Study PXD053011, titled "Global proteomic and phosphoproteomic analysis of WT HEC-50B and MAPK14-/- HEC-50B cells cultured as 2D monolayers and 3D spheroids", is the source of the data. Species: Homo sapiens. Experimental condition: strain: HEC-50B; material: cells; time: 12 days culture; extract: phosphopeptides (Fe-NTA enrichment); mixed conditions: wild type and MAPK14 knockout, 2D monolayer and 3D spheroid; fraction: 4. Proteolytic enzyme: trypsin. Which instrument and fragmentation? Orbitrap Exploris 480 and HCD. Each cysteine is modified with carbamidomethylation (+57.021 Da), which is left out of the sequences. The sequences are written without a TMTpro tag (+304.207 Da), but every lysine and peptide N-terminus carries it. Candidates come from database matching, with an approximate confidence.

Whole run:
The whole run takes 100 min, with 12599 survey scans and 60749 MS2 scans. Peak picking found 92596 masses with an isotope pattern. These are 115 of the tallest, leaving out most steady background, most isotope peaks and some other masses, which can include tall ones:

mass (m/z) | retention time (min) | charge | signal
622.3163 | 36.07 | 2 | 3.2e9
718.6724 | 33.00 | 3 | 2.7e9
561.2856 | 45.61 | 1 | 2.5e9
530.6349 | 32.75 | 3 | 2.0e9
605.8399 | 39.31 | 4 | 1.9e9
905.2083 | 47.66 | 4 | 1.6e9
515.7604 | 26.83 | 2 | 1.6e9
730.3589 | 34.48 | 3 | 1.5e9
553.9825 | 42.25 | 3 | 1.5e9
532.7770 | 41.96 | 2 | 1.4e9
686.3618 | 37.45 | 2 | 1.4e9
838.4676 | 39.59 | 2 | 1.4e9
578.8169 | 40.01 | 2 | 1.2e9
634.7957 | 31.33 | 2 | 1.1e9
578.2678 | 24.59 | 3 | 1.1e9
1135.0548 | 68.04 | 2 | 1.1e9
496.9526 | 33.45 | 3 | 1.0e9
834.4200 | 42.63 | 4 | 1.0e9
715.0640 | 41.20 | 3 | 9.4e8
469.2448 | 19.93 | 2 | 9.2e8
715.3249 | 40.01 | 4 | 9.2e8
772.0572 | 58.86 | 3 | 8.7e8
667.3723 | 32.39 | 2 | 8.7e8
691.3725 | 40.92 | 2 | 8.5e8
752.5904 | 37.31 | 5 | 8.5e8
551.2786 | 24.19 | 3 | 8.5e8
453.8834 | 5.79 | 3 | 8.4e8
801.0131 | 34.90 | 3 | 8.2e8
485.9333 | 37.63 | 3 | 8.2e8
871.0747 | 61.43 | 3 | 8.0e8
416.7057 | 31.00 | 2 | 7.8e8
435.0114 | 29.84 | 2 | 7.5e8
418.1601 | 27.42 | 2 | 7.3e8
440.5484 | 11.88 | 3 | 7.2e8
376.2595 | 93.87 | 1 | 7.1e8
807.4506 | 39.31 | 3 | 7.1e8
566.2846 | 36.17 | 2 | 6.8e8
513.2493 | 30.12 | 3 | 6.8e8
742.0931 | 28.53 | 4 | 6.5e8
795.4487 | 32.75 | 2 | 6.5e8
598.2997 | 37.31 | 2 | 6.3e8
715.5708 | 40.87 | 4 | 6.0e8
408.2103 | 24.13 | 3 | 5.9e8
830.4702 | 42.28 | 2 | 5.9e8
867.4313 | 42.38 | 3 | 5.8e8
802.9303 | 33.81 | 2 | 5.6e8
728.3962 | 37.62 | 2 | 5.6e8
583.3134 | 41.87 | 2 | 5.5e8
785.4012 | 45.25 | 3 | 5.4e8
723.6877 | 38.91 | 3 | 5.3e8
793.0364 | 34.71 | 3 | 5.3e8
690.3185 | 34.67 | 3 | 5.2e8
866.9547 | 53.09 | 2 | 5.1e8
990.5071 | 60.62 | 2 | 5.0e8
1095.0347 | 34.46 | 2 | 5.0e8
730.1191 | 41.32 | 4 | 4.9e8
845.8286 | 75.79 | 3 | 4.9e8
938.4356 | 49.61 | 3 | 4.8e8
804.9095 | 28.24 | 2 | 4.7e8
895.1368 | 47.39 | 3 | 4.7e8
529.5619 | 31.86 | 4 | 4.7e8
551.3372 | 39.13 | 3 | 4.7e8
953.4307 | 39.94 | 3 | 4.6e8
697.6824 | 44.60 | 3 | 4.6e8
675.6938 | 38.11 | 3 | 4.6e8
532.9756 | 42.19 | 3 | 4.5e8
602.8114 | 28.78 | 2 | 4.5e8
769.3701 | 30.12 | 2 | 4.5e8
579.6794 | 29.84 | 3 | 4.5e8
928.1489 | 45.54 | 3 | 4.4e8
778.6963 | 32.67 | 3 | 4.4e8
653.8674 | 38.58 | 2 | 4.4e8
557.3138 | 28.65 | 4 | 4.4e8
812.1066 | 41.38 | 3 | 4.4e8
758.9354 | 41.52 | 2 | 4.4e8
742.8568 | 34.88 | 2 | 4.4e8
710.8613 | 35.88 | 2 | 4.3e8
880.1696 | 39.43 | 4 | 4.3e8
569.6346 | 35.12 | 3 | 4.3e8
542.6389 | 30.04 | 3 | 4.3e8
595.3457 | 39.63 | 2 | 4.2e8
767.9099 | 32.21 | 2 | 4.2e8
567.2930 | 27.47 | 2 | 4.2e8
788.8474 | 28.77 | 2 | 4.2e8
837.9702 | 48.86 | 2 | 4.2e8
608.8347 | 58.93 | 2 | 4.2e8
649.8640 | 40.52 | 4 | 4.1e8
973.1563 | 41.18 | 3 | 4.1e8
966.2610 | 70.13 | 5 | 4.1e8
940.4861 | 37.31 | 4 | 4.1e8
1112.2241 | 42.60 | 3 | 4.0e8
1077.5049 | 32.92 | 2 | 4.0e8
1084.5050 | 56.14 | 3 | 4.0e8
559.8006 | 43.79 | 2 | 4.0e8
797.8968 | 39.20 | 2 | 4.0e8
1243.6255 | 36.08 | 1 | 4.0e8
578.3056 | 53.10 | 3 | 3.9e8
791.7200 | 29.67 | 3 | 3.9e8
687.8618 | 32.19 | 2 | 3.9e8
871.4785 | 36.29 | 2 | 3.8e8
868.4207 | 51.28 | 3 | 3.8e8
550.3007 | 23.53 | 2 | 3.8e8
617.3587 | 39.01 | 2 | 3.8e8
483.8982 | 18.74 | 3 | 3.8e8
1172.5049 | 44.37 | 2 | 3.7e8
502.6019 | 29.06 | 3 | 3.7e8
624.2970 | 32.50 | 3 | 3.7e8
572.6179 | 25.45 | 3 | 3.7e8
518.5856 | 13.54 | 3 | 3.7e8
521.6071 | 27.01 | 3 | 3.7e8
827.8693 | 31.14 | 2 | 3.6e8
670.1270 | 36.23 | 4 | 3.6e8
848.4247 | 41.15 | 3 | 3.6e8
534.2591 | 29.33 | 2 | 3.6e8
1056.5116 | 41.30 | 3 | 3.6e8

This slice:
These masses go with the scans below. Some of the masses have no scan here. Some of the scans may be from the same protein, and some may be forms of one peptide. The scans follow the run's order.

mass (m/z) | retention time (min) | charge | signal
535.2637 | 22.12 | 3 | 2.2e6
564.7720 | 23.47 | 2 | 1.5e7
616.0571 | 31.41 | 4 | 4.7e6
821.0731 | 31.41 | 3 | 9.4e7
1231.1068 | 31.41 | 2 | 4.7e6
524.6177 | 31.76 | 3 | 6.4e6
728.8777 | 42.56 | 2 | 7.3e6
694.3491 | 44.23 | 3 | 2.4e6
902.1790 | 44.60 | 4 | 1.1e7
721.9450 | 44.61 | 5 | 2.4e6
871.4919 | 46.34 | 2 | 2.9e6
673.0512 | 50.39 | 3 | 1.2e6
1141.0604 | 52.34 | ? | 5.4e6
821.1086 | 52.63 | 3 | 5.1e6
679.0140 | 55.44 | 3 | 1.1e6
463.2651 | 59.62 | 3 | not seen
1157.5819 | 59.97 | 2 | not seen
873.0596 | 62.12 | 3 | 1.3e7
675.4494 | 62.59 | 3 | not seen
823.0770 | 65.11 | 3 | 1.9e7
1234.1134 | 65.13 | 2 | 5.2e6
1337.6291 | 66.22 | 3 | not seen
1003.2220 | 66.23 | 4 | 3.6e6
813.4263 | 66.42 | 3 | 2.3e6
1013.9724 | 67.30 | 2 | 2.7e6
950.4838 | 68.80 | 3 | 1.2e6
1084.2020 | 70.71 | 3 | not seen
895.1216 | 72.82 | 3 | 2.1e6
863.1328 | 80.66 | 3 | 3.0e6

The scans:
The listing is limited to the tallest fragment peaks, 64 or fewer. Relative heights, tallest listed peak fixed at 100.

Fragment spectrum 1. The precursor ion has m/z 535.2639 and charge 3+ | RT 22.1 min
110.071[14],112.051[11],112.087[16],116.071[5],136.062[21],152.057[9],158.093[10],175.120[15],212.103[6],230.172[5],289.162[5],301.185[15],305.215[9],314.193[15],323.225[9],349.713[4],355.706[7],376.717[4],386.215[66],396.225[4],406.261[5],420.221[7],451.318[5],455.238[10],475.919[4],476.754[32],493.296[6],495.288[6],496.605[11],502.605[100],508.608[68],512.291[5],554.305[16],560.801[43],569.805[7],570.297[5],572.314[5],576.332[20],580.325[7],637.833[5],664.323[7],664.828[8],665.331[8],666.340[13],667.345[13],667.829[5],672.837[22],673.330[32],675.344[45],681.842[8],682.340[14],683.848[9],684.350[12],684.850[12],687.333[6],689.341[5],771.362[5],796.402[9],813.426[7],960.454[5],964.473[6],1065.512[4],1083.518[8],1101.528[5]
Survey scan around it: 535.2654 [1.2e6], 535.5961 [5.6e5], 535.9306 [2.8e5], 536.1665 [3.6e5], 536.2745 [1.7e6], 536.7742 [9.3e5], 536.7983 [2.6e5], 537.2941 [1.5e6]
Shortlist:
1. TSSSERVS[Phospho]PGGR [0.99]
Source protein: Echinoderm microtubule-associated protein-like 1 (EML1, O00423)
Peak labels:
y1 +R: 175.12
y3 +GG: 289.16
y4 +P: 386.22
b1 +T: 406.26
b2 +S: 493.30
b3 +S: 580.33
b5 +SE: 796.40
b6^2+ +R: 476.75
y1-17: 158.09
y5-98: 455.24
y6-98: 554.31
y7-98^2+: 355.71
b8-98^2+: 560.80
b10-98^2+: 637.83
b11-98^2+: 666.34
parent-98^3+: 502.61
int. PGG: 212.10
immonium R-17: 112.09
tag ion: 305.22

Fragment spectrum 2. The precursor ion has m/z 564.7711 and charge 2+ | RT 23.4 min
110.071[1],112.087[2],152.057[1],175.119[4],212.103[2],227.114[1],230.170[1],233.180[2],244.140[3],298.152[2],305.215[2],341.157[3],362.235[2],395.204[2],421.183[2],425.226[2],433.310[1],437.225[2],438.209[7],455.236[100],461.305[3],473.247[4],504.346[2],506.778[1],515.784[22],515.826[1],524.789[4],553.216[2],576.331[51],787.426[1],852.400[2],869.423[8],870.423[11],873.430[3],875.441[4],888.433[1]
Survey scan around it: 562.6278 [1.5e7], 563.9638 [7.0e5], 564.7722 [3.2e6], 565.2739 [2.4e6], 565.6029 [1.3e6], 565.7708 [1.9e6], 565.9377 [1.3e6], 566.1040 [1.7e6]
Shortlist:
1. GVDPNS[Phospho]R [0.99]
Source protein: Jupiter microtubule associated homolog 1 (JPT1, Q9UK76)
Peak labels:
y1 +R: 175.12
y4 +PNS[Phospho]: 553.22
b1 +G: 362.24
b2 +V: 461.31
b3 +D: 576.33
b5 +PN: 787.43
y2-98: 244.14
y4-98: 455.24
a2: 433.31
parent-98^2+: 515.78
int. PN: 212.10
immonium R-17: 112.09
tag ion: 305.22

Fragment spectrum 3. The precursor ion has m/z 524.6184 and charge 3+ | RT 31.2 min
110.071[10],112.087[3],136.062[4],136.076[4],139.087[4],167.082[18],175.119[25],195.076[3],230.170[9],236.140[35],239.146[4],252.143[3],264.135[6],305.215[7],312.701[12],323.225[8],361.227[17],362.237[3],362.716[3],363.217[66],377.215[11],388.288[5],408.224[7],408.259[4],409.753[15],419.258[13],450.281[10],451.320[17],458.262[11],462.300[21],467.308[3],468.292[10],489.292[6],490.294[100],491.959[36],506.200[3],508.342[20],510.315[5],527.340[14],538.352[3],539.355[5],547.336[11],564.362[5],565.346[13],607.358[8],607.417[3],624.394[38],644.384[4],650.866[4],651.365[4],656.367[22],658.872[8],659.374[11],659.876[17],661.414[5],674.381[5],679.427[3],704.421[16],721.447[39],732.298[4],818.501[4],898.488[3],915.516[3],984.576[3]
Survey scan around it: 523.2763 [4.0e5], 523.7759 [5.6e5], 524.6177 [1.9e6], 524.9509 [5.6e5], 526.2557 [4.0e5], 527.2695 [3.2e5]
Shortlist:
1. GGAPS[Phospho]PPPPVRR [0.99]
Source protein: TBC1 domain family member 10B (TBC1D10B, Q4KMP7)
Peak labels:
y1 +R: 175.12
y4 +PVR: 527.34
y5 +P: 624.39
y5^2+: 312.70
y6 +P: 721.45
y6^2+: 361.23
y7 +P: 818.50
y7^2+: 409.75
b1 +G: 362.24
b2 +G: 419.26
b3 +A: 490.29
y4-17: 510.32
y6-17: 704.42
y9-98: 984.58
b5-98: 656.37
a3: 462.30
parent-98^3+: 491.96
int. PPVR: 450.28
int. PPPVR: 547.34
int. PPPPVR: 644.38
immonium R-17: 112.09
tag ion: 305.22

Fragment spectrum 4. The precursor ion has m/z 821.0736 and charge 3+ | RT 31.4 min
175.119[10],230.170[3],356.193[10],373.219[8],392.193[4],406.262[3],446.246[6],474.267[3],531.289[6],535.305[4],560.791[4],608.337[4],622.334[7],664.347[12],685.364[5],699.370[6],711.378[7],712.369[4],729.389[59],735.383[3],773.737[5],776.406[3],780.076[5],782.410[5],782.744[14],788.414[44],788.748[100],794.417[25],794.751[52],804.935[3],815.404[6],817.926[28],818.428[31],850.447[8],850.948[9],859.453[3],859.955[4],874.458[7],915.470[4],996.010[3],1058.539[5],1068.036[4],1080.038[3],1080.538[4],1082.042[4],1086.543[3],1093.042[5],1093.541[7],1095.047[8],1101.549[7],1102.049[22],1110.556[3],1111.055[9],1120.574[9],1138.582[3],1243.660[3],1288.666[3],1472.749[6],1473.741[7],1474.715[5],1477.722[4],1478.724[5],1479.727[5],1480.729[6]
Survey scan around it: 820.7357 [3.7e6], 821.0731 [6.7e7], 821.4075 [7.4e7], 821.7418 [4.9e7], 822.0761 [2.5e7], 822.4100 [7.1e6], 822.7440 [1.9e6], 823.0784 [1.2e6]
Shortlist:
1. TEEARPSPAPGPGT[Phospho]PTGTPTR [0.99]
Source protein: TBC1 domain family member 10B (TBC1D10B, Q4KMP7)
Peak labels:
y1 +R: 175.12
y3 +PT: 373.22
y4 +T: 474.27
y5 +G: 531.29
y7 +PT: 729.39
b1 +T: 406.26
b2 +E: 535.31
b3 +E: 664.35
b4 +A: 735.38
b5^2+ +R: 446.25
b9: 1243.66
b9^2+: 622.33
b11^2+ +PG: 699.37
b13^2+ +PG: 776.41
y3-17: 356.19
y7-18: 711.38
y7-17: 712.37
y12-98: 1120.57
y12-98^2+: 560.79
y14-98: 1288.67
y16-98: 1472.75
y18-98^2+: 850.45
b5-17: 874.46
b7-17: 1058.54
b14-98^2+: 817.93
b18-98^2+: 996.01
parent-98^3+: 788.41
parent-17^3+: 815.40
parent-98^3+ isotope: 788.75
b14-98^2+ isotope: 818.43
y18-98^2+ isotope: 850.95
y16-98 isotope: 1473.74

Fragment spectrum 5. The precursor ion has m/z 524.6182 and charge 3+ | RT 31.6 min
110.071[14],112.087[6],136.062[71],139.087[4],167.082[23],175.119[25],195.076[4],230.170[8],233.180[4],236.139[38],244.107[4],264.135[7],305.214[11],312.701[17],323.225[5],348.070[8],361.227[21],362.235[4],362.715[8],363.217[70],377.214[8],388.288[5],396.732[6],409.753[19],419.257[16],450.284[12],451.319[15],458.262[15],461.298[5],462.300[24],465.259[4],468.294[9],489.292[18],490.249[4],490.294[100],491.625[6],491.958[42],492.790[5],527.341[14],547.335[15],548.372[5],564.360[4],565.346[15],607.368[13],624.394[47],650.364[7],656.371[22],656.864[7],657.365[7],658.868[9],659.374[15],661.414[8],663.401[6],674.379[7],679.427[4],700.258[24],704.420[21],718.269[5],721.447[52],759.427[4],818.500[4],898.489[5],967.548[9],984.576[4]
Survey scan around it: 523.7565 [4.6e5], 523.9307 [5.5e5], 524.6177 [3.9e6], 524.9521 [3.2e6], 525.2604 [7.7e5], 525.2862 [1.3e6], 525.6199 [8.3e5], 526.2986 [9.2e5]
The same precursor as scan 3 and at about the same time. Recurring here: that scan's y1, y4, y5, y5^2+, y6, y6^2+, y7 and y7^2+.
Shortlist:
1. GGAPS[Phospho]PPPPVRR [0.99]
Source protein: TBC1 domain family member 10B (TBC1D10B, Q4KMP7)
Peak labels:
y1 +R: 175.12
y4 +PVR: 527.34
y5 +P: 624.39
y5^2+: 312.70
y6 +P: 721.45
y6^2+: 361.23
y7 +P: 818.50
y7^2+: 409.75
b1 +G: 362.24
b2 +G: 419.26
b3 +A: 490.29
y5-17: 607.37
y6-17: 704.42
y9-98: 984.58
y9-98^2+: 492.79
b5-98: 656.37
a3: 462.30
parent-98^3+: 491.96
int. PPVR: 450.28
int. PPPVR: 547.34
immonium R-17: 112.09
tag ion: 305.21

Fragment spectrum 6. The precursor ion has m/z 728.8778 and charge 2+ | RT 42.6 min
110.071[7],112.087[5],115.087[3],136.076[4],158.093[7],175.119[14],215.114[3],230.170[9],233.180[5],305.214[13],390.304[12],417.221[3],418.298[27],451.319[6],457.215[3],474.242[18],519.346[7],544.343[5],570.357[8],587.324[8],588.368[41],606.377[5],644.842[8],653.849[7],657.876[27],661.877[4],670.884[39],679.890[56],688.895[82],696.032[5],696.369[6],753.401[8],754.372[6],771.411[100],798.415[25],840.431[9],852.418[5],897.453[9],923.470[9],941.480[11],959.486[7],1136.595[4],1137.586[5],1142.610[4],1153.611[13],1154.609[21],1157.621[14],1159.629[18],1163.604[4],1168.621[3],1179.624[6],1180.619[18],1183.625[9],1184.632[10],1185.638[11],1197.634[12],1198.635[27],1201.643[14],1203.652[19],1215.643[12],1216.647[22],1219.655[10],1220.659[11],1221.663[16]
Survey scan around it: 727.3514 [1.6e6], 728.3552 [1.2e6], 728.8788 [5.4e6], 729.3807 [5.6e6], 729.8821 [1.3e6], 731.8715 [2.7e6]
Shortlist:
1. LTS[Phospho]PSLGGQGR [0.99]
Source protein: Protein Smaug homolog 2 (SAMD4B, Q5PRF9)
Peak labels:
y1 +R: 175.12
y4 +GQG: 417.22
y5 +G: 474.24
y6 +L: 587.32
y8 +PS: 771.41
b1 +L: 418.30
b2 +T: 519.35
y1-17: 158.09
y2-17: 215.11
y5-17: 457.22
y8-18: 753.40
y9-98: 840.43
y10-98: 941.48
b3-98: 588.37
b5-18: 852.42
a1: 390.30
parent-98^2+: 679.89
immonium R-17: 112.09
tag ion: 305.21

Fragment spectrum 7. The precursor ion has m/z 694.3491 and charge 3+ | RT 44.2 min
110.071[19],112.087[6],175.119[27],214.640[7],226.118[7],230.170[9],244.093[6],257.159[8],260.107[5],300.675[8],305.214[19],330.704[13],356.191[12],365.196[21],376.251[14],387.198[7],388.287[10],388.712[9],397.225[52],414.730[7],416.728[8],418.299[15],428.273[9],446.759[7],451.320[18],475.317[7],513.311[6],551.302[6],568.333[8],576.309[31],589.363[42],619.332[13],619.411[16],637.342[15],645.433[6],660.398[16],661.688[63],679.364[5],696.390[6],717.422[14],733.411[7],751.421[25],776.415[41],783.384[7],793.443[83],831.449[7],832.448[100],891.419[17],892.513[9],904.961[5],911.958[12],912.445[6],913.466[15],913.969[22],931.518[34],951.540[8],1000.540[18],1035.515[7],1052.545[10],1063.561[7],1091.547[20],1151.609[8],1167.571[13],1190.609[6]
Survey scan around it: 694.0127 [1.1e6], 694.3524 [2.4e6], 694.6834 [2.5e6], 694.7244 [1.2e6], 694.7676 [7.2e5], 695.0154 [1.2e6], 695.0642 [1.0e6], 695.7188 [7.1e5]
Shortlist:
1. LGNAGDVCVPQAS[Phospho]PRR [0.99]
Source protein: Coiled-coil domain-containing protein 8 (CCDC8, Q9H0W5)
Peak labels:
y1 +R: 175.12
y3 +PR: 428.27
y3^2+: 214.64
y7: 891.42
b1 +L: 418.30
b2 +G: 475.32
b3 +N: 589.36
b4 +A: 660.40
b5 +G: 717.42
b6 +D: 832.45
b7 +V: 931.52
b8 +C: 1091.55
b9 +V: 1190.61
y5-98: 568.33
y6-98: 696.39
y7-98: 793.44
y7-98^2+: 397.23
y8-98: 892.51
y8-98^2+: 446.76
y9-98: 1052.55
y10-98: 1151.61
y10-98^2+: 576.31
y15-98^2+: 783.38
parent-98^3+: 661.69
int. PQ: 226.12
int. AGD: 244.09
int. VC: 260.11
immonium R-17: 112.09
tag ion: 305.21

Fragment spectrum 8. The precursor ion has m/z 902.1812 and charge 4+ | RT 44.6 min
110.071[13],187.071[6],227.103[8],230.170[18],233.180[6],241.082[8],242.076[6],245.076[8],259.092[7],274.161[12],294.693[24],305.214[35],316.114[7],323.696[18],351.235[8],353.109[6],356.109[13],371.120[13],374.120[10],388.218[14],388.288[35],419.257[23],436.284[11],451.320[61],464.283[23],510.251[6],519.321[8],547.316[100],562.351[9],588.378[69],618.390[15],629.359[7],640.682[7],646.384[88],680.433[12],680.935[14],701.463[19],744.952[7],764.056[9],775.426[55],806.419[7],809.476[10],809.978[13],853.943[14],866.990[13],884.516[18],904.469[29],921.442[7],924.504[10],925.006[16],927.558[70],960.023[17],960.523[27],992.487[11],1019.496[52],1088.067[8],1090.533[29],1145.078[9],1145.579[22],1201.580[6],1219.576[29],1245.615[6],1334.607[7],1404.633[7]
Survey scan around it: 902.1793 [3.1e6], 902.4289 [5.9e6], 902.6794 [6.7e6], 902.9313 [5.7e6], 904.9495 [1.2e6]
Shortlist:
1. NQVEEDAEDS[Phospho]GEADDEEKPEIHK [0.99]
Source protein: WD repeat and HMG-box DNA-binding protein 1 (WDHD1, O75717)
Peak labels:
y1 +K: 451.32
y2 +H: 588.38
y2^2+: 294.69
y3 +I: 701.46
y3^2+: 351.24
y5 +PE: 927.56
y5^2+: 464.28
y6^2+ +K: 680.43
y7^2+ +E: 744.95
y8^2+ +E: 809.48
y9^2+ +D: 866.99
y10^2+ +D: 924.50
y11^2+ +A: 960.02
b1 +N: 419.26
b2 +Q: 547.32
b3 +V: 646.38
b4 +E: 775.43
b5 +E: 904.47
b6 +D: 1019.50
b7 +A: 1090.53
b8 +E: 1219.58
b9 +D: 1334.61
y15-98^2+: 1145.08
b3-17: 629.36
a2: 519.32
a3: 618.39
int. DA: 187.07
int. PE: 227.10
int. EE-18: 241.08
int. ED: 245.08
int. EE: 259.09
int. EDA: 316.11
int. EED-18: 356.11
int. EED: 374.12
int. EK: 562.35
int. DEEK: 806.42
immonium H: 110.07
tag ion: 305.21
y6^2+ isotope: 680.94
y8^2+ isotope: 809.98
y10^2+ isotope: 925.01
y11^2+ isotope: 960.52
y15-98^2+ isotope: 1145.58

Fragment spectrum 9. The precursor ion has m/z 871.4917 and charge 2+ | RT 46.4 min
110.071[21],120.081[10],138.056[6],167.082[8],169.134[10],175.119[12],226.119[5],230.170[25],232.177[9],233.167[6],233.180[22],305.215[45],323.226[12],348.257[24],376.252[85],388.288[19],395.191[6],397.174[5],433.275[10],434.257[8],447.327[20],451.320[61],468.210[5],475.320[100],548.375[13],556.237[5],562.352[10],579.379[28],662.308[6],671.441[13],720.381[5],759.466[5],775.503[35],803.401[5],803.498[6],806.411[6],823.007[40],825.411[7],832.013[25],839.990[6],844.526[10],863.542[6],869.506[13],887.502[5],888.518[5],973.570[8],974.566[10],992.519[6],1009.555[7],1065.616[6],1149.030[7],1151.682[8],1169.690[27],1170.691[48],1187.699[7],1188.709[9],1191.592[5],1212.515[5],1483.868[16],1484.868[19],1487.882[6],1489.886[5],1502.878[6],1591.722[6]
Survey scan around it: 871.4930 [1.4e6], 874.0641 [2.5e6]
Shortlist:
1. AVPVES[Phospho]PVQK [0.99]
Source protein: Adenosine 3'-phospho 5'-phosphosulfate transporter 1 (SLC35B2, Q8TB61)
Peak labels:
y1 +K: 451.32
y2 +Q: 579.38
y4 +PV: 775.50
b1 +A: 376.25
b2 +V: 475.32
b4 +PV: 671.44
y2-17: 562.35
y5-98: 844.53
y6-98: 973.57
y8-98: 1169.69
b6-98: 869.51
a1: 348.26
a2: 447.33
tag ion: 305.22
y6-98 isotope: 974.57

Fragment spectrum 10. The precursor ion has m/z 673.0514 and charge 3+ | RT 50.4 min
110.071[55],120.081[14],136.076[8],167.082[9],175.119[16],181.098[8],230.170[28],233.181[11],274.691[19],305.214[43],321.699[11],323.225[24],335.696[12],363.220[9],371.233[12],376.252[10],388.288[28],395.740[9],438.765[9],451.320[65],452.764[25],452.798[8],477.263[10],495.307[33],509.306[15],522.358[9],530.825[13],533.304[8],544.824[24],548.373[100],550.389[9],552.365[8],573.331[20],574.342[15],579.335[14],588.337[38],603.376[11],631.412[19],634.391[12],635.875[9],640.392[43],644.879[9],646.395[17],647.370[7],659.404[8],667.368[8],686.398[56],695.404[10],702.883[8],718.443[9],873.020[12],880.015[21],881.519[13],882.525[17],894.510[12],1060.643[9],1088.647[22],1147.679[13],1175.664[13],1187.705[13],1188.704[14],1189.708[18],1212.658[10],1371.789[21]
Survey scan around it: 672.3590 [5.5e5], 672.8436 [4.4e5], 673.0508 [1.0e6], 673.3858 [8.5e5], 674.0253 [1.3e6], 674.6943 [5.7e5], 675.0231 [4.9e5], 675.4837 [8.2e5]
Shortlist:
1. RVTENLASLT[Phospho]PK [0.99]
Source protein: Splicing factor ESS-2 homolog (ESS2, Q96DF8)
Peak labels:
y1 +K: 451.32
y2 +P: 548.37
y2^2+: 274.69
b4^2+: 395.74
b5^2+ +N: 452.76
b6^2+ +L: 509.31
b7 +A: 1088.65
b7^2+: 544.82
b8 +S: 1175.66
b8^2+: 588.34
b9^2+ +L: 644.88
y3-98: 631.41
b8-18^2+: 579.34
b9-18^2+: 635.88
b10-98: 1371.79
b10-98^2+: 686.40
a7: 1060.64
a8: 1147.68
parent-98^3+: 640.39
parent-17^3+: 667.37
tag ion: 305.21

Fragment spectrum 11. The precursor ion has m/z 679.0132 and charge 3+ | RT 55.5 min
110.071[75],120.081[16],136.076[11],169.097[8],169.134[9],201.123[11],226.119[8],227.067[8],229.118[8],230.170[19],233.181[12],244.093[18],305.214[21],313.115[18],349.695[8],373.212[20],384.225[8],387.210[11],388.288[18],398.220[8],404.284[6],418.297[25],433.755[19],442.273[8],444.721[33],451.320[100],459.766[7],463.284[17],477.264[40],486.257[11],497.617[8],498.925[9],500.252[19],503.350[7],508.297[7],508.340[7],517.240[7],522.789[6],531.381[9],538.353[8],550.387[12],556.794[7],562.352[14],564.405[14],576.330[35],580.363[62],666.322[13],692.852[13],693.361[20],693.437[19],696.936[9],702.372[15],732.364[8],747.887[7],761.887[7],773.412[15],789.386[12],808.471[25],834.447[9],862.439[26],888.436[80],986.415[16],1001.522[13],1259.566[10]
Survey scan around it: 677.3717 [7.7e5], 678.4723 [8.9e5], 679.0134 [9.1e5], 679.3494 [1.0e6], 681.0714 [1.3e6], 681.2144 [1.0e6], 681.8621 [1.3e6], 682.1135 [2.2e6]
Shortlist:
1. GDVGS[Phospho]ADIQDLEK [0.99]
Source protein: Signal recognition particle receptor subunit beta (SRPRB, Q9Y5M8)
Peak labels:
y1 +K: 451.32
y2 +E: 580.36
y4 +DL: 808.47
b2 +GD: 477.26
b3 +V: 576.33
b7: 986.42
y2-18: 562.35
y5-18^2+: 459.77
b5-98: 702.37
b6-98: 773.41
b7-98: 888.44
b8-98: 1001.52
int. DI-28: 201.12
int. DI: 229.12
int. QD: 244.09
tag ion: 305.21

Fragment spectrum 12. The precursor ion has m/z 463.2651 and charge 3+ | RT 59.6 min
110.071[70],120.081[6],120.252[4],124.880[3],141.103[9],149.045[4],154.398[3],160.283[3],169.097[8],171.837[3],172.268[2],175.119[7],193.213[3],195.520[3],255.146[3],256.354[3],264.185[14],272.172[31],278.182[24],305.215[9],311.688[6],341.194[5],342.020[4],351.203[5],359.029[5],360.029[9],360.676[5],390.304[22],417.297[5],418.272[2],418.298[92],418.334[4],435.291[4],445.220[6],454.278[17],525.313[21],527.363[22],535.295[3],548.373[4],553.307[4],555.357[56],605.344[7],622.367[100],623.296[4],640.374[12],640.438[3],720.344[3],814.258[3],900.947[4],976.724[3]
Shortlist:
1. IHLPALS[Phospho]PR [0.99]
Source protein: Isoform 2 of Zinc finger protein GLIS3 (GLIS3, Q8NEA6-2)
Peak labels:
y1 +R: 175.12
y2 +P: 272.17
y5 +ALS[Phospho]: 623.30
y6 +P: 720.34
y6^2+: 360.68
b1 +I: 418.30
b2 +H: 555.36
b2^2+: 278.18
y2-17: 255.15
y3-98: 341.19
y4-98: 454.28
y5-98: 525.31
y6-98: 622.37
y6-98^2+: 311.69
a1: 390.30
a2: 527.36
int. PA-28: 141.10
int. PA: 169.10
immonium H: 110.07
tag ion: 305.22

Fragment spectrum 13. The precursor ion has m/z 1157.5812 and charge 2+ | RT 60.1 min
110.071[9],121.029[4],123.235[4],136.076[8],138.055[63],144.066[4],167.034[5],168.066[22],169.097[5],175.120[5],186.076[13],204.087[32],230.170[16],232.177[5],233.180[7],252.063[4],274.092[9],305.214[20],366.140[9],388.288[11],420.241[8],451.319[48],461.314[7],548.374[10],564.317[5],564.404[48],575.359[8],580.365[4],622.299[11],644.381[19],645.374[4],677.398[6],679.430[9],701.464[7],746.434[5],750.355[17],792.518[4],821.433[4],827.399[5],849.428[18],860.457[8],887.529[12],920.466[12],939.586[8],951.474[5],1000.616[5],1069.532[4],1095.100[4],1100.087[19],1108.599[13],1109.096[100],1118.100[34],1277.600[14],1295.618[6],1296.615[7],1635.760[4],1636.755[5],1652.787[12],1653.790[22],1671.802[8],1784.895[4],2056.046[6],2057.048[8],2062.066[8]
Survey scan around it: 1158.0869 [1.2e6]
Shortlist:
1. RNS[Phospho]SEASSGDFLDLK [0.95]
Source protein: Jupiter microtubule associated homolog 1 (JPT1, Q9UK76)
Peak labels:
y1 +K: 451.32
y2 +L: 564.40
y3 +D: 679.43
y4 +L: 792.52
y5 +F: 939.59
b1 +R: 461.31
b2 +N: 575.36
b3-98: 644.38
b5-98: 860.46
b10-98: 1277.60
b13-98: 1652.79
parent-98^2+: 1108.60
tag ion: 305.21
b13-98 isotope: 1653.79

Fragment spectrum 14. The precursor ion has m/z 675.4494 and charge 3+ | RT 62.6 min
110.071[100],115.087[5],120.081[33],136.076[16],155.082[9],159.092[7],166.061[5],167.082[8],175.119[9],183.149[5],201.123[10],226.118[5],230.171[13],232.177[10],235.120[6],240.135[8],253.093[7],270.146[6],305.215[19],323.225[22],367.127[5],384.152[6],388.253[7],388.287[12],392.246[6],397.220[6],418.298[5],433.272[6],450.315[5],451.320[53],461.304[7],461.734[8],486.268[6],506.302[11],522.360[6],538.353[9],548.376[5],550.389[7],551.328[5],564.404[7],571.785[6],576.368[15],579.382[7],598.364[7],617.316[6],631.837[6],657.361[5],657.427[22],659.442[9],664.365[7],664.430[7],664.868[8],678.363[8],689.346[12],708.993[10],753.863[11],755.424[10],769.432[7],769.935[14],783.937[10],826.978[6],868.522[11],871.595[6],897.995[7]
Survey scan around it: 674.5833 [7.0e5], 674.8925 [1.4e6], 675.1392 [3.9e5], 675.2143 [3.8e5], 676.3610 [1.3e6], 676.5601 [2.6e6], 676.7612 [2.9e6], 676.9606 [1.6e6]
Shortlist: none found

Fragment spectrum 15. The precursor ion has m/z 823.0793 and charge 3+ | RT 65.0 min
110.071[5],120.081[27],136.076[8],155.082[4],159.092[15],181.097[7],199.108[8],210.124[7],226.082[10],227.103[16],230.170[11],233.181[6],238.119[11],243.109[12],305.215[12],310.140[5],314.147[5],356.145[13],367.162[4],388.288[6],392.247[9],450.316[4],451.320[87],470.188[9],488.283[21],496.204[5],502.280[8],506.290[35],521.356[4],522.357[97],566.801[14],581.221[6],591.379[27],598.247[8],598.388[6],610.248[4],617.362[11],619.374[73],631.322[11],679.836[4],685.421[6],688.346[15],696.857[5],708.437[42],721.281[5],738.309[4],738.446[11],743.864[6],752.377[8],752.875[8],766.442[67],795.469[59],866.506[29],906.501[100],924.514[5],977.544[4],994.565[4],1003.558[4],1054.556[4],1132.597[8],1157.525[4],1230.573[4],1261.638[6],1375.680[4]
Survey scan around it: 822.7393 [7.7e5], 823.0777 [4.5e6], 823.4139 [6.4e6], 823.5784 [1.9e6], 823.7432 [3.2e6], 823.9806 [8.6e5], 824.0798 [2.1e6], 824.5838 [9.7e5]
Shortlist:
1. SNIFGT[Phospho]PEENQASWAK [0.99]
Source protein: Jupiter microtubule associated homolog 1 (JPT1, Q9UK76)
Peak labels:
y1 +K: 451.32
y2 +A: 522.36
y3 +W: 708.44
y4 +S: 795.47
y5 +A: 866.51
y6 +Q: 994.57
b1 +S: 392.25
b2 +N: 506.29
b3 +I: 619.37
b4 +F: 766.44
b8: 1230.57
y6-17: 977.54
b2-18: 488.28
b6-98: 906.50
b7-98: 1003.56
b8-98: 1132.60
b9-98: 1261.64
b10-98: 1375.68
a3: 591.38
a4: 738.45
int. PE-28: 199.11
int. PE: 227.10
int. NQ: 243.11
int. NQA: 314.15
int. PEE: 356.15
int. PEEN: 470.19
int. PEENQ: 598.25
immonium F: 120.08
immonium W: 159.09
tag ion: 305.22

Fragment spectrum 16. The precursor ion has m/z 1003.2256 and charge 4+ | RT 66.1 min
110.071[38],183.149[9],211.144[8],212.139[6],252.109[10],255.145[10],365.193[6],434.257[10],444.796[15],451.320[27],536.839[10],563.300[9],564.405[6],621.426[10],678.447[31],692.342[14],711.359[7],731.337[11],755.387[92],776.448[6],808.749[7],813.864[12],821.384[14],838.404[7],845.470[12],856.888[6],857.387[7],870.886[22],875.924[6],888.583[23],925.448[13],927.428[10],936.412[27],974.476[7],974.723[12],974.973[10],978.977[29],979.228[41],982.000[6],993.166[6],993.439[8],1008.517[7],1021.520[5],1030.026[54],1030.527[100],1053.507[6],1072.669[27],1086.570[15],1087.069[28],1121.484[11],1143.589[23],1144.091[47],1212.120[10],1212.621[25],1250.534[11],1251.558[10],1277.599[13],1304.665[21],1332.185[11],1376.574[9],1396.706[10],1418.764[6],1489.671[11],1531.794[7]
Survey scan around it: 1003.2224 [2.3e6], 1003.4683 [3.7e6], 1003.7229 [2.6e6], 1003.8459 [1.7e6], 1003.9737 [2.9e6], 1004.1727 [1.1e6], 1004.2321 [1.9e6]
Shortlist:
1. EEEEDGQEGS[Phospho]IHNLPLVTSQRPFYDGPMPTPR [0.90]
Source protein: WD repeat and HMG-box DNA-binding protein 1 (WDHD1, O75717)
Peak labels:
y7: 755.39
y11: 1277.60
y18^2+: 1030.03
y19^2+ +L: 1086.57
y20^2+ +N: 1143.59
y21^2+ +H: 1212.12
b1 +E: 434.26
b2 +E: 563.30
b3 +E: 692.34
b4 +E: 821.38
b5 +D: 936.41
b6 +G: 993.44
b7 +Q: 1121.48
b8 +E: 1250.53
y2-17: 255.15
y18-17^2+: 1021.52
b10-98: 1376.57
b11-98: 1489.67
b12-98^2+: 813.86
b13-98^2+: 870.89
b14-98^2+: 927.43
int. IHN: 365.19
immonium H: 110.07
y18^2+ isotope: 1030.53
y19^2+ isotope: 1087.07
y20^2+ isotope: 1144.09
y21^2+ isotope: 1212.62

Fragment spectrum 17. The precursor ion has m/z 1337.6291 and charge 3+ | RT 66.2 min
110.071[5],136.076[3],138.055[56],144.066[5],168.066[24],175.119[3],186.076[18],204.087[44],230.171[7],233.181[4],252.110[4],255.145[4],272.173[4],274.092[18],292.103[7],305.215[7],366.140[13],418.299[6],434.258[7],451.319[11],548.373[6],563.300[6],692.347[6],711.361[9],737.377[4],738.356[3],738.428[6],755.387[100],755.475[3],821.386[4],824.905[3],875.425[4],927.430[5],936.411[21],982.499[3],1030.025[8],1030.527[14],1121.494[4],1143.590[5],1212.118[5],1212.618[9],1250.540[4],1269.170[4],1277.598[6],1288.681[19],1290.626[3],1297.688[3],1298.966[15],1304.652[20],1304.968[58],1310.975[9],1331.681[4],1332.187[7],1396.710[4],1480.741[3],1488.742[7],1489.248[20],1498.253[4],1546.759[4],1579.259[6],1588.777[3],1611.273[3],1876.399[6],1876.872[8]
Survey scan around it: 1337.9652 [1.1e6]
Shortlist:
1. EEEEDGQEGS[Phospho]IHNLPLVTSQRPFYDGPMPTPR with an M+1 precursor [0.99]
Source protein: WD repeat and HMG-box DNA-binding protein 1 (WDHD1, O75717)
Peak labels:
y1 +R: 175.12
y2 +P: 272.17
y7: 755.39
y11: 1277.60
y14^2+ +SQR: 824.91
y15^2+ +T: 875.43
y18^2+ +PLV: 1030.03
y20^2+ +NL: 1143.59
y21^2+ +H: 1212.12
b1 +E: 434.26
b2 +E: 563.30
b3 +E: 692.35
b4 +E: 821.39
b5 +D: 936.41
b7 +GQ: 1121.49
b8 +E: 1250.54
y2-17: 255.15
y7-18: 737.38
y7-17: 738.36
y24-98^2+: 1331.68
y27-98^2+: 1488.74
b14-98^2+: 927.43
b25-98^2+: 1579.26
immonium H: 110.07
immonium Y: 136.08
tag ion: 305.22
y18^2+ isotope: 1030.53
y21^2+ isotope: 1212.62
y24-98^2+ isotope: 1332.19
y27-98^2+ isotope: 1489.25

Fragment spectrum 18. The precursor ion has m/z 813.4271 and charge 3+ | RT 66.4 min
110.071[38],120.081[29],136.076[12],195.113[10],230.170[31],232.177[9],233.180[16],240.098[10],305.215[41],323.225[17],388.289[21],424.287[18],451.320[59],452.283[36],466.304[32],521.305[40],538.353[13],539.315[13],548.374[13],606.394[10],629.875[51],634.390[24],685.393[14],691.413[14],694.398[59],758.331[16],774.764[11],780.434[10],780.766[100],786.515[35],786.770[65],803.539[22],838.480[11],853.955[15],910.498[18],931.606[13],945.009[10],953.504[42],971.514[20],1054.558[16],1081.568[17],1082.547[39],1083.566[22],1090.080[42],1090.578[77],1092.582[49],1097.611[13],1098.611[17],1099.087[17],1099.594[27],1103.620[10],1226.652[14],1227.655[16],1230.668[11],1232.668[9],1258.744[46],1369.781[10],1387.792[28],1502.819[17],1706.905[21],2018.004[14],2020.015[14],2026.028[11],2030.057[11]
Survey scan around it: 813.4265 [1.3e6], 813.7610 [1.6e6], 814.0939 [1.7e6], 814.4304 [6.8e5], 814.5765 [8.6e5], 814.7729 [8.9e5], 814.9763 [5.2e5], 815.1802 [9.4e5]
Shortlist:
1. FS[Phospho]LGFDEPTEQPVRK [0.99]
Source protein: Jupiter microtubule associated homolog 1 (JPT1, Q9UK76)
Peak labels:
y1 +K: 451.32
y4 +PVR: 803.54
y5 +Q: 931.61
y5^2+: 466.30
y8 +PTE: 1258.74
y8^2+: 629.88
y9 +E: 1387.79
y9^2+: 694.40
y10 +D: 1502.82
y12 +GF: 1706.91
y12^2+: 853.96
y13^2+ +L: 910.50
b1 +F: 452.28
y4-17: 786.52
y9-18: 1369.78
y9-18^2+: 685.39
y14-98^2+: 945.01
b2-98: 521.31
b3-98: 634.39
b4-98: 691.41
b5-98: 838.48
b6-98: 953.50
b7-98: 1082.55
a1: 424.29
parent-98^3+: 780.77
immonium F: 120.08
tag ion: 305.22

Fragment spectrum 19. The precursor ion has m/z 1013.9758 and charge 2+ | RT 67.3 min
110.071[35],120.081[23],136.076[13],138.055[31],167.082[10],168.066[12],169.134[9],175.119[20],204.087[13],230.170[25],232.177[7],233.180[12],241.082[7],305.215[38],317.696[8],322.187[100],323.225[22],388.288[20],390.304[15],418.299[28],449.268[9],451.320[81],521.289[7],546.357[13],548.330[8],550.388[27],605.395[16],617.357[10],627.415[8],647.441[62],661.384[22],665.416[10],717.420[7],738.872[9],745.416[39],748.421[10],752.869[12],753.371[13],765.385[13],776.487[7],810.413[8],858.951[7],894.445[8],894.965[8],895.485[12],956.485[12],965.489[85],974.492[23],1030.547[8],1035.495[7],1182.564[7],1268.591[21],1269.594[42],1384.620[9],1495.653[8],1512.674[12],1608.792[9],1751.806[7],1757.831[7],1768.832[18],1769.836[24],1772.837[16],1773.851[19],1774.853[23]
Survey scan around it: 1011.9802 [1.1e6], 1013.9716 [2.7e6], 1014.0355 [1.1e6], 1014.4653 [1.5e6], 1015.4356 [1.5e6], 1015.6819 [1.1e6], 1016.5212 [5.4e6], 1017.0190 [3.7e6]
Shortlist:
1. LQDSFAS[Phospho]ETNLDFR [0.98]
Source protein: Nuclear pore complex protein Nup205 (NUP205, Q92621)
Peak labels:
y1 +R: 175.12
y2 +F: 322.19
y6: 765.39
b1 +L: 418.30
b2 +Q: 546.36
b3 +D: 661.38
b4 +S: 748.42
b5 +F: 895.49
y11-98: 1268.59
a1: 390.30
immonium F: 120.08
tag ion: 305.22

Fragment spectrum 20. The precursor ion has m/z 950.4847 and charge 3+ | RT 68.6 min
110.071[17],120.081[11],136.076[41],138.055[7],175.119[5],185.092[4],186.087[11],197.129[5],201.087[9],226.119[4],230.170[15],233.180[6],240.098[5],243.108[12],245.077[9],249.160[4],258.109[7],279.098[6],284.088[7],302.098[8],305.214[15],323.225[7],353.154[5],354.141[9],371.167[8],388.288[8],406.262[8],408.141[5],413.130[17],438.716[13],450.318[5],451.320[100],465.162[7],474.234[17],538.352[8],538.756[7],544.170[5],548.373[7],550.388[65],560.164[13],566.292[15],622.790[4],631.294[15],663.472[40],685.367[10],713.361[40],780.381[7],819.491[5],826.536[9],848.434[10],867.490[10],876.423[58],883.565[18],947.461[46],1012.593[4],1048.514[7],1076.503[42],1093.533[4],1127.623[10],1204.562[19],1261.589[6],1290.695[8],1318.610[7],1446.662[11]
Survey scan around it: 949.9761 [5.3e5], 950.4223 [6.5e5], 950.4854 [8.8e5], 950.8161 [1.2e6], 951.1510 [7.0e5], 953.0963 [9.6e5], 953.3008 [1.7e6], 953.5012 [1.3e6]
Shortlist:
1. TCFYAEQGGQIYDEGYLVK [0.99]
Source protein: Alanine--tRNA ligase, cytoplasmic (AARS1, P49588)
Peak labels:
y1 +K: 451.32
y2 +V: 550.39
y3 +L: 663.47
y4 +Y: 826.54
y5 +G: 883.57
y6 +E: 1012.59
y7 +D: 1127.62
y8 +Y: 1290.70
b1 +T: 406.26
b2 +C: 566.29
b3 +F: 713.36
b4 +Y: 876.42
b5 +A: 947.46
b6 +E: 1076.50
b7 +Q: 1204.56
b8 +G: 1261.59
b9 +G: 1318.61
b10 +Q: 1446.66
a3: 685.37
a4: 848.43
a6: 1048.51
int. QG: 186.09
int. AE: 201.09
int. EQ-18: 240.10
int. QGG: 243.11
int. DE: 245.08
int. EQ: 258.11
int. YD: 279.10
int. DEG-18: 284.09
int. DEG: 302.10
int. QGGQ: 371.17
int. YDE: 408.14
int. YDEG: 465.16
immonium F: 120.08
immonium Y: 136.08
tag ion: 305.21

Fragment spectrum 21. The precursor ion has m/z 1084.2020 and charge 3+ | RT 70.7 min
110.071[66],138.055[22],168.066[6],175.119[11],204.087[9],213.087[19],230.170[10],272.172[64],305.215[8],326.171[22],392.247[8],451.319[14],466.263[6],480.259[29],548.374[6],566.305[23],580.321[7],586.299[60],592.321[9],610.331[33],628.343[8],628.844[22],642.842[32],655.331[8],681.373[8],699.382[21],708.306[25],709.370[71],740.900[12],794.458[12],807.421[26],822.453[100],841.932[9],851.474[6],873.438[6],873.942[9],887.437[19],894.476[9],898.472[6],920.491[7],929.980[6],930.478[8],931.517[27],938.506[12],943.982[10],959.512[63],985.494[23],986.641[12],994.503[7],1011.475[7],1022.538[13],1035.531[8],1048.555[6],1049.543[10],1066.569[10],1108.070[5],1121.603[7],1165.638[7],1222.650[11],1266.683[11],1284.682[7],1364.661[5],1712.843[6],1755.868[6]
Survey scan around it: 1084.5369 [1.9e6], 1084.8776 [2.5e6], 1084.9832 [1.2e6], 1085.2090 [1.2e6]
Shortlist:
1. SSTELHPDLLTDCLTVQSLQPATS[Phospho]PR [0.95]
Source protein: Isoform 2 of Zinc finger protein GLIS3 (GLIS3, Q8NEA6-2) (or a close relative)
Peak labels:
y1 +R: 175.12
y2 +P: 272.17
y6: 708.31
y12: 1364.66
b1 +S: 392.25
b3 +ST: 580.32
b4 +E: 709.37
b5 +L: 822.45
b6 +H: 959.51
b6^2+: 480.26
b8^2+ +PD: 586.30
b9 +L: 1284.68
b9^2+: 642.84
b10^2+ +L: 699.38
b12^2+ +TD: 807.42
b13^2+ +C: 887.44
b14^2+ +L: 943.98
b15^2+ +T: 994.50
b17^2+ +VQ: 1108.07
y6-98: 610.33
y8-98: 851.47
y9-98: 938.51
y10-98: 1066.57
y11-98: 1165.64
b11-18^2+: 740.90
b13-18: 1755.87
b15-18^2+: 985.49
a4: 681.37
a5: 794.46
a6: 931.52
int. PD: 213.09
int. PDL: 326.17
int. PDLLTD: 655.33
immonium H: 110.07
tag ion: 305.22

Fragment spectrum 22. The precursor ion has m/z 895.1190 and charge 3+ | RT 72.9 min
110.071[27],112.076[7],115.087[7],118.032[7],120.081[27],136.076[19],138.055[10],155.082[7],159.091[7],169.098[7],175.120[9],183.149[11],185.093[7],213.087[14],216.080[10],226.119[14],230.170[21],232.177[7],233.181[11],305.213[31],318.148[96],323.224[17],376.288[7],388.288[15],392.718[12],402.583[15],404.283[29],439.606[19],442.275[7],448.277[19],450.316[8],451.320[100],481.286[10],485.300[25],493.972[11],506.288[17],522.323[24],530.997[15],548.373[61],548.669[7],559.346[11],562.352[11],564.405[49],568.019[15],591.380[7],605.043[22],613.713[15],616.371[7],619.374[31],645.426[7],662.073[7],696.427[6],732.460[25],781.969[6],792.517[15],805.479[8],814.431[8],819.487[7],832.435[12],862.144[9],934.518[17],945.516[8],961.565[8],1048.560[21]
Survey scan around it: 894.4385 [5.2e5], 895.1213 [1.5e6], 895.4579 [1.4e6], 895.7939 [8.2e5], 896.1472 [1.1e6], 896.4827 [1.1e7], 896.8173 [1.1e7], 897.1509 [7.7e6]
Shortlist:
1. SNILSDNPDFS[Phospho]DEADIIK with an M+2 precursor [0.99]
Source protein: WD repeat and HMG-box DNA-binding protein 1 (WDHD1, O75717)
Peak labels:
y1 +K: 451.32
y2 +I: 564.41
y4 +DI: 792.52
b2 +SN: 506.29
b3 +I: 619.37
b4 +L: 732.46
b5 +S: 819.49
b6 +D: 934.52
b7 +N: 1048.56
a3: 591.38
immonium F: 120.08
tag ion: 305.21

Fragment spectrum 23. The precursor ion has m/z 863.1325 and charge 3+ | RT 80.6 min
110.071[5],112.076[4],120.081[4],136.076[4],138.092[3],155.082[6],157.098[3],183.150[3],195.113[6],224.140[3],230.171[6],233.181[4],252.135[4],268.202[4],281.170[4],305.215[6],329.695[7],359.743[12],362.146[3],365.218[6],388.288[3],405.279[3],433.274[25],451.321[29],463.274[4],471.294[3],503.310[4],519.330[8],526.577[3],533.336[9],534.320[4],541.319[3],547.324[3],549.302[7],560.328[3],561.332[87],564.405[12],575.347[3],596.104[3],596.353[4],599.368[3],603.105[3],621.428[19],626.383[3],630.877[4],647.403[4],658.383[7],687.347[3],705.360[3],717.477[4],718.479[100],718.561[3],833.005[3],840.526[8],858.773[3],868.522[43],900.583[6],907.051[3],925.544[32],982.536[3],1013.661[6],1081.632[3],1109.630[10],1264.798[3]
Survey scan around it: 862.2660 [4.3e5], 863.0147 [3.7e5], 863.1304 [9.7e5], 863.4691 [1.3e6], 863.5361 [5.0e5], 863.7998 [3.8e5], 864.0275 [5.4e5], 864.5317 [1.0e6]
Shortlist:
1. QQPPLGPSSS[Phospho]LLS[Phospho]LPGLK [0.50]
2. QQPPLGPSS[Phospho]SLLS[Phospho]LPGLK [0.45]
The site of the modification is ambiguous.
Source protein: TBC1 domain family member 10B (TBC1D10B, Q4KMP7)
Peak labels (first sequence):
y1 +K: 451.32
y2 +L: 564.41
y3 +G: 621.43
y4 +P: 718.48
y4^2+: 359.74
b1 +Q: 433.27
b2 +Q: 561.33
b3 +P: 658.38
b5 +PL: 868.52
b6 +G: 925.54
b8 +PS: 1109.63
y6-98: 900.58
y7-98: 1013.66
y7-18^2+: 547.32
a1: 405.28
a2: 533.34
a5: 840.53
a8: 1081.63
int. GP: 155.08
int. PP: 195.11
int. PPLG: 365.22
int. PPLGPS: 549.30
tag ion: 305.22

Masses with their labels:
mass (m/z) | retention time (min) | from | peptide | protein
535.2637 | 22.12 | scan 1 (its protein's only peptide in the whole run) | TSSSERVS[Phospho]PGGR | EML1 (rests on one peptide)
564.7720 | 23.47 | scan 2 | GVDPNS[Phospho]R | JPT1
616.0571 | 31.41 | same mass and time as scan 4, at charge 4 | TEEARPSPAPGPGT[Phospho]PTGTPTR | TBC1D10B
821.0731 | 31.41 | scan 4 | TEEARPSPAPGPGT[Phospho]PTGTPTR | TBC1D10B
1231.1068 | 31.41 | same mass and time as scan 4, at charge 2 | TEEARPSPAPGPGT[Phospho]PTGTPTR | TBC1D10B
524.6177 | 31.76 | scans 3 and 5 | GGAPS[Phospho]PPPPVRR | TBC1D10B
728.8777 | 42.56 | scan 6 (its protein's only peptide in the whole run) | LTS[Phospho]PSLGGQGR | SAMD4B (rests on one peptide)
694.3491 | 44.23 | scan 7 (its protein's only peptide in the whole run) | LGNAGDVCVPQAS[Phospho]PRR | CCDC8 (rests on one peptide)
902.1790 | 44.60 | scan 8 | NQVEEDAEDS[Phospho]GEADDEEKPEIHK | WDHD1
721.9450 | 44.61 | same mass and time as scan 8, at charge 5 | NQVEEDAEDS[Phospho]GEADDEEKPEIHK | WDHD1
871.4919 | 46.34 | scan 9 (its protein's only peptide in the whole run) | AVPVES[Phospho]PVQK | SLC35B2 (rests on one peptide)
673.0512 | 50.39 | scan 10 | RVTENLASLT[Phospho]PK | ESS2
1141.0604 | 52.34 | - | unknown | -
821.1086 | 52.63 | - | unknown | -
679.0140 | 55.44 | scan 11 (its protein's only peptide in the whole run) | GDVGS[Phospho]ADIQDLEK | SRPRB (rests on one peptide)
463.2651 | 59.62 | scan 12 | IHLPALS[Phospho]PR | GLIS3
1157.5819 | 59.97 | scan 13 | RNS[Phospho]SEASSGDFLDLK | JPT1
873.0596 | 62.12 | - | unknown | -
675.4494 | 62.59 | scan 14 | unknown | -
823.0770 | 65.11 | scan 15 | SNIFGT[Phospho]PEENQASWAK | JPT1
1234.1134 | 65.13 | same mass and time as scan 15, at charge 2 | SNIFGT[Phospho]PEENQASWAK | JPT1
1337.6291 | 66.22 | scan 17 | EEEEDGQEGS[Phospho]IHNLPLVTSQRPFYDGPMPTPR with an M+1 precursor | WDHD1
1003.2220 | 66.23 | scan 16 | EEEEDGQEGS[Phospho]IHNLPLVTSQRPFYDGPMPTPR | WDHD1
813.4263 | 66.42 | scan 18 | FS[Phospho]LGFDEPTEQPVRK | JPT1
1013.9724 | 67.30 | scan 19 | LQDSFAS[Phospho]ETNLDFR | NUP205
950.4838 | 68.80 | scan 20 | TCFYAEQGGQIYDEGYLVK | AARS1
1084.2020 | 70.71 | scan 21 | SSTELHPDLLTDCLTVQSLQPATS[Phospho]PR | GLIS3 (or a close relative)
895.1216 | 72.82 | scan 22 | SNILSDNPDFS[Phospho]DEADIIK with an M+2 precursor | WDHD1
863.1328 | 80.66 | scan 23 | QQPPLGPSSS[Phospho]LLS[Phospho]LPGLK (site uncertain) | TBC1D10B

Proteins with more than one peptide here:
- Scans 2, 13, 15 and 18: 4 peptides of Jupiter microtubule associated homolog 1 (JPT1, Q9UK76). These scans cover residues 9-15, 30-44, 49-64 and 85-99 of its 154 residues.
- Scans 3, 4, 5 and 23: 3 peptides of TBC1 domain family member 10B (TBC1D10B, Q4KMP7). These scans cover residues 135-155, 649-666 and 674-685 of its 808 residues.
- Scans 8, 16, 17 and 22: 3 peptides of WD repeat and HMG-box DNA-binding protein 1 (WDHD1, O75717). These scans cover residues 398-429, 859-881 and 1031-1048 of its 1129 residues.
- Scans 12 and 21: 2 peptides of Isoform 2 of Zinc finger protein GLIS3 (GLIS3, Q8NEA6-2). These scans cover residues 79-87 and 664-689 of its 930 residues. 1 of the peptides could also come from a close relative.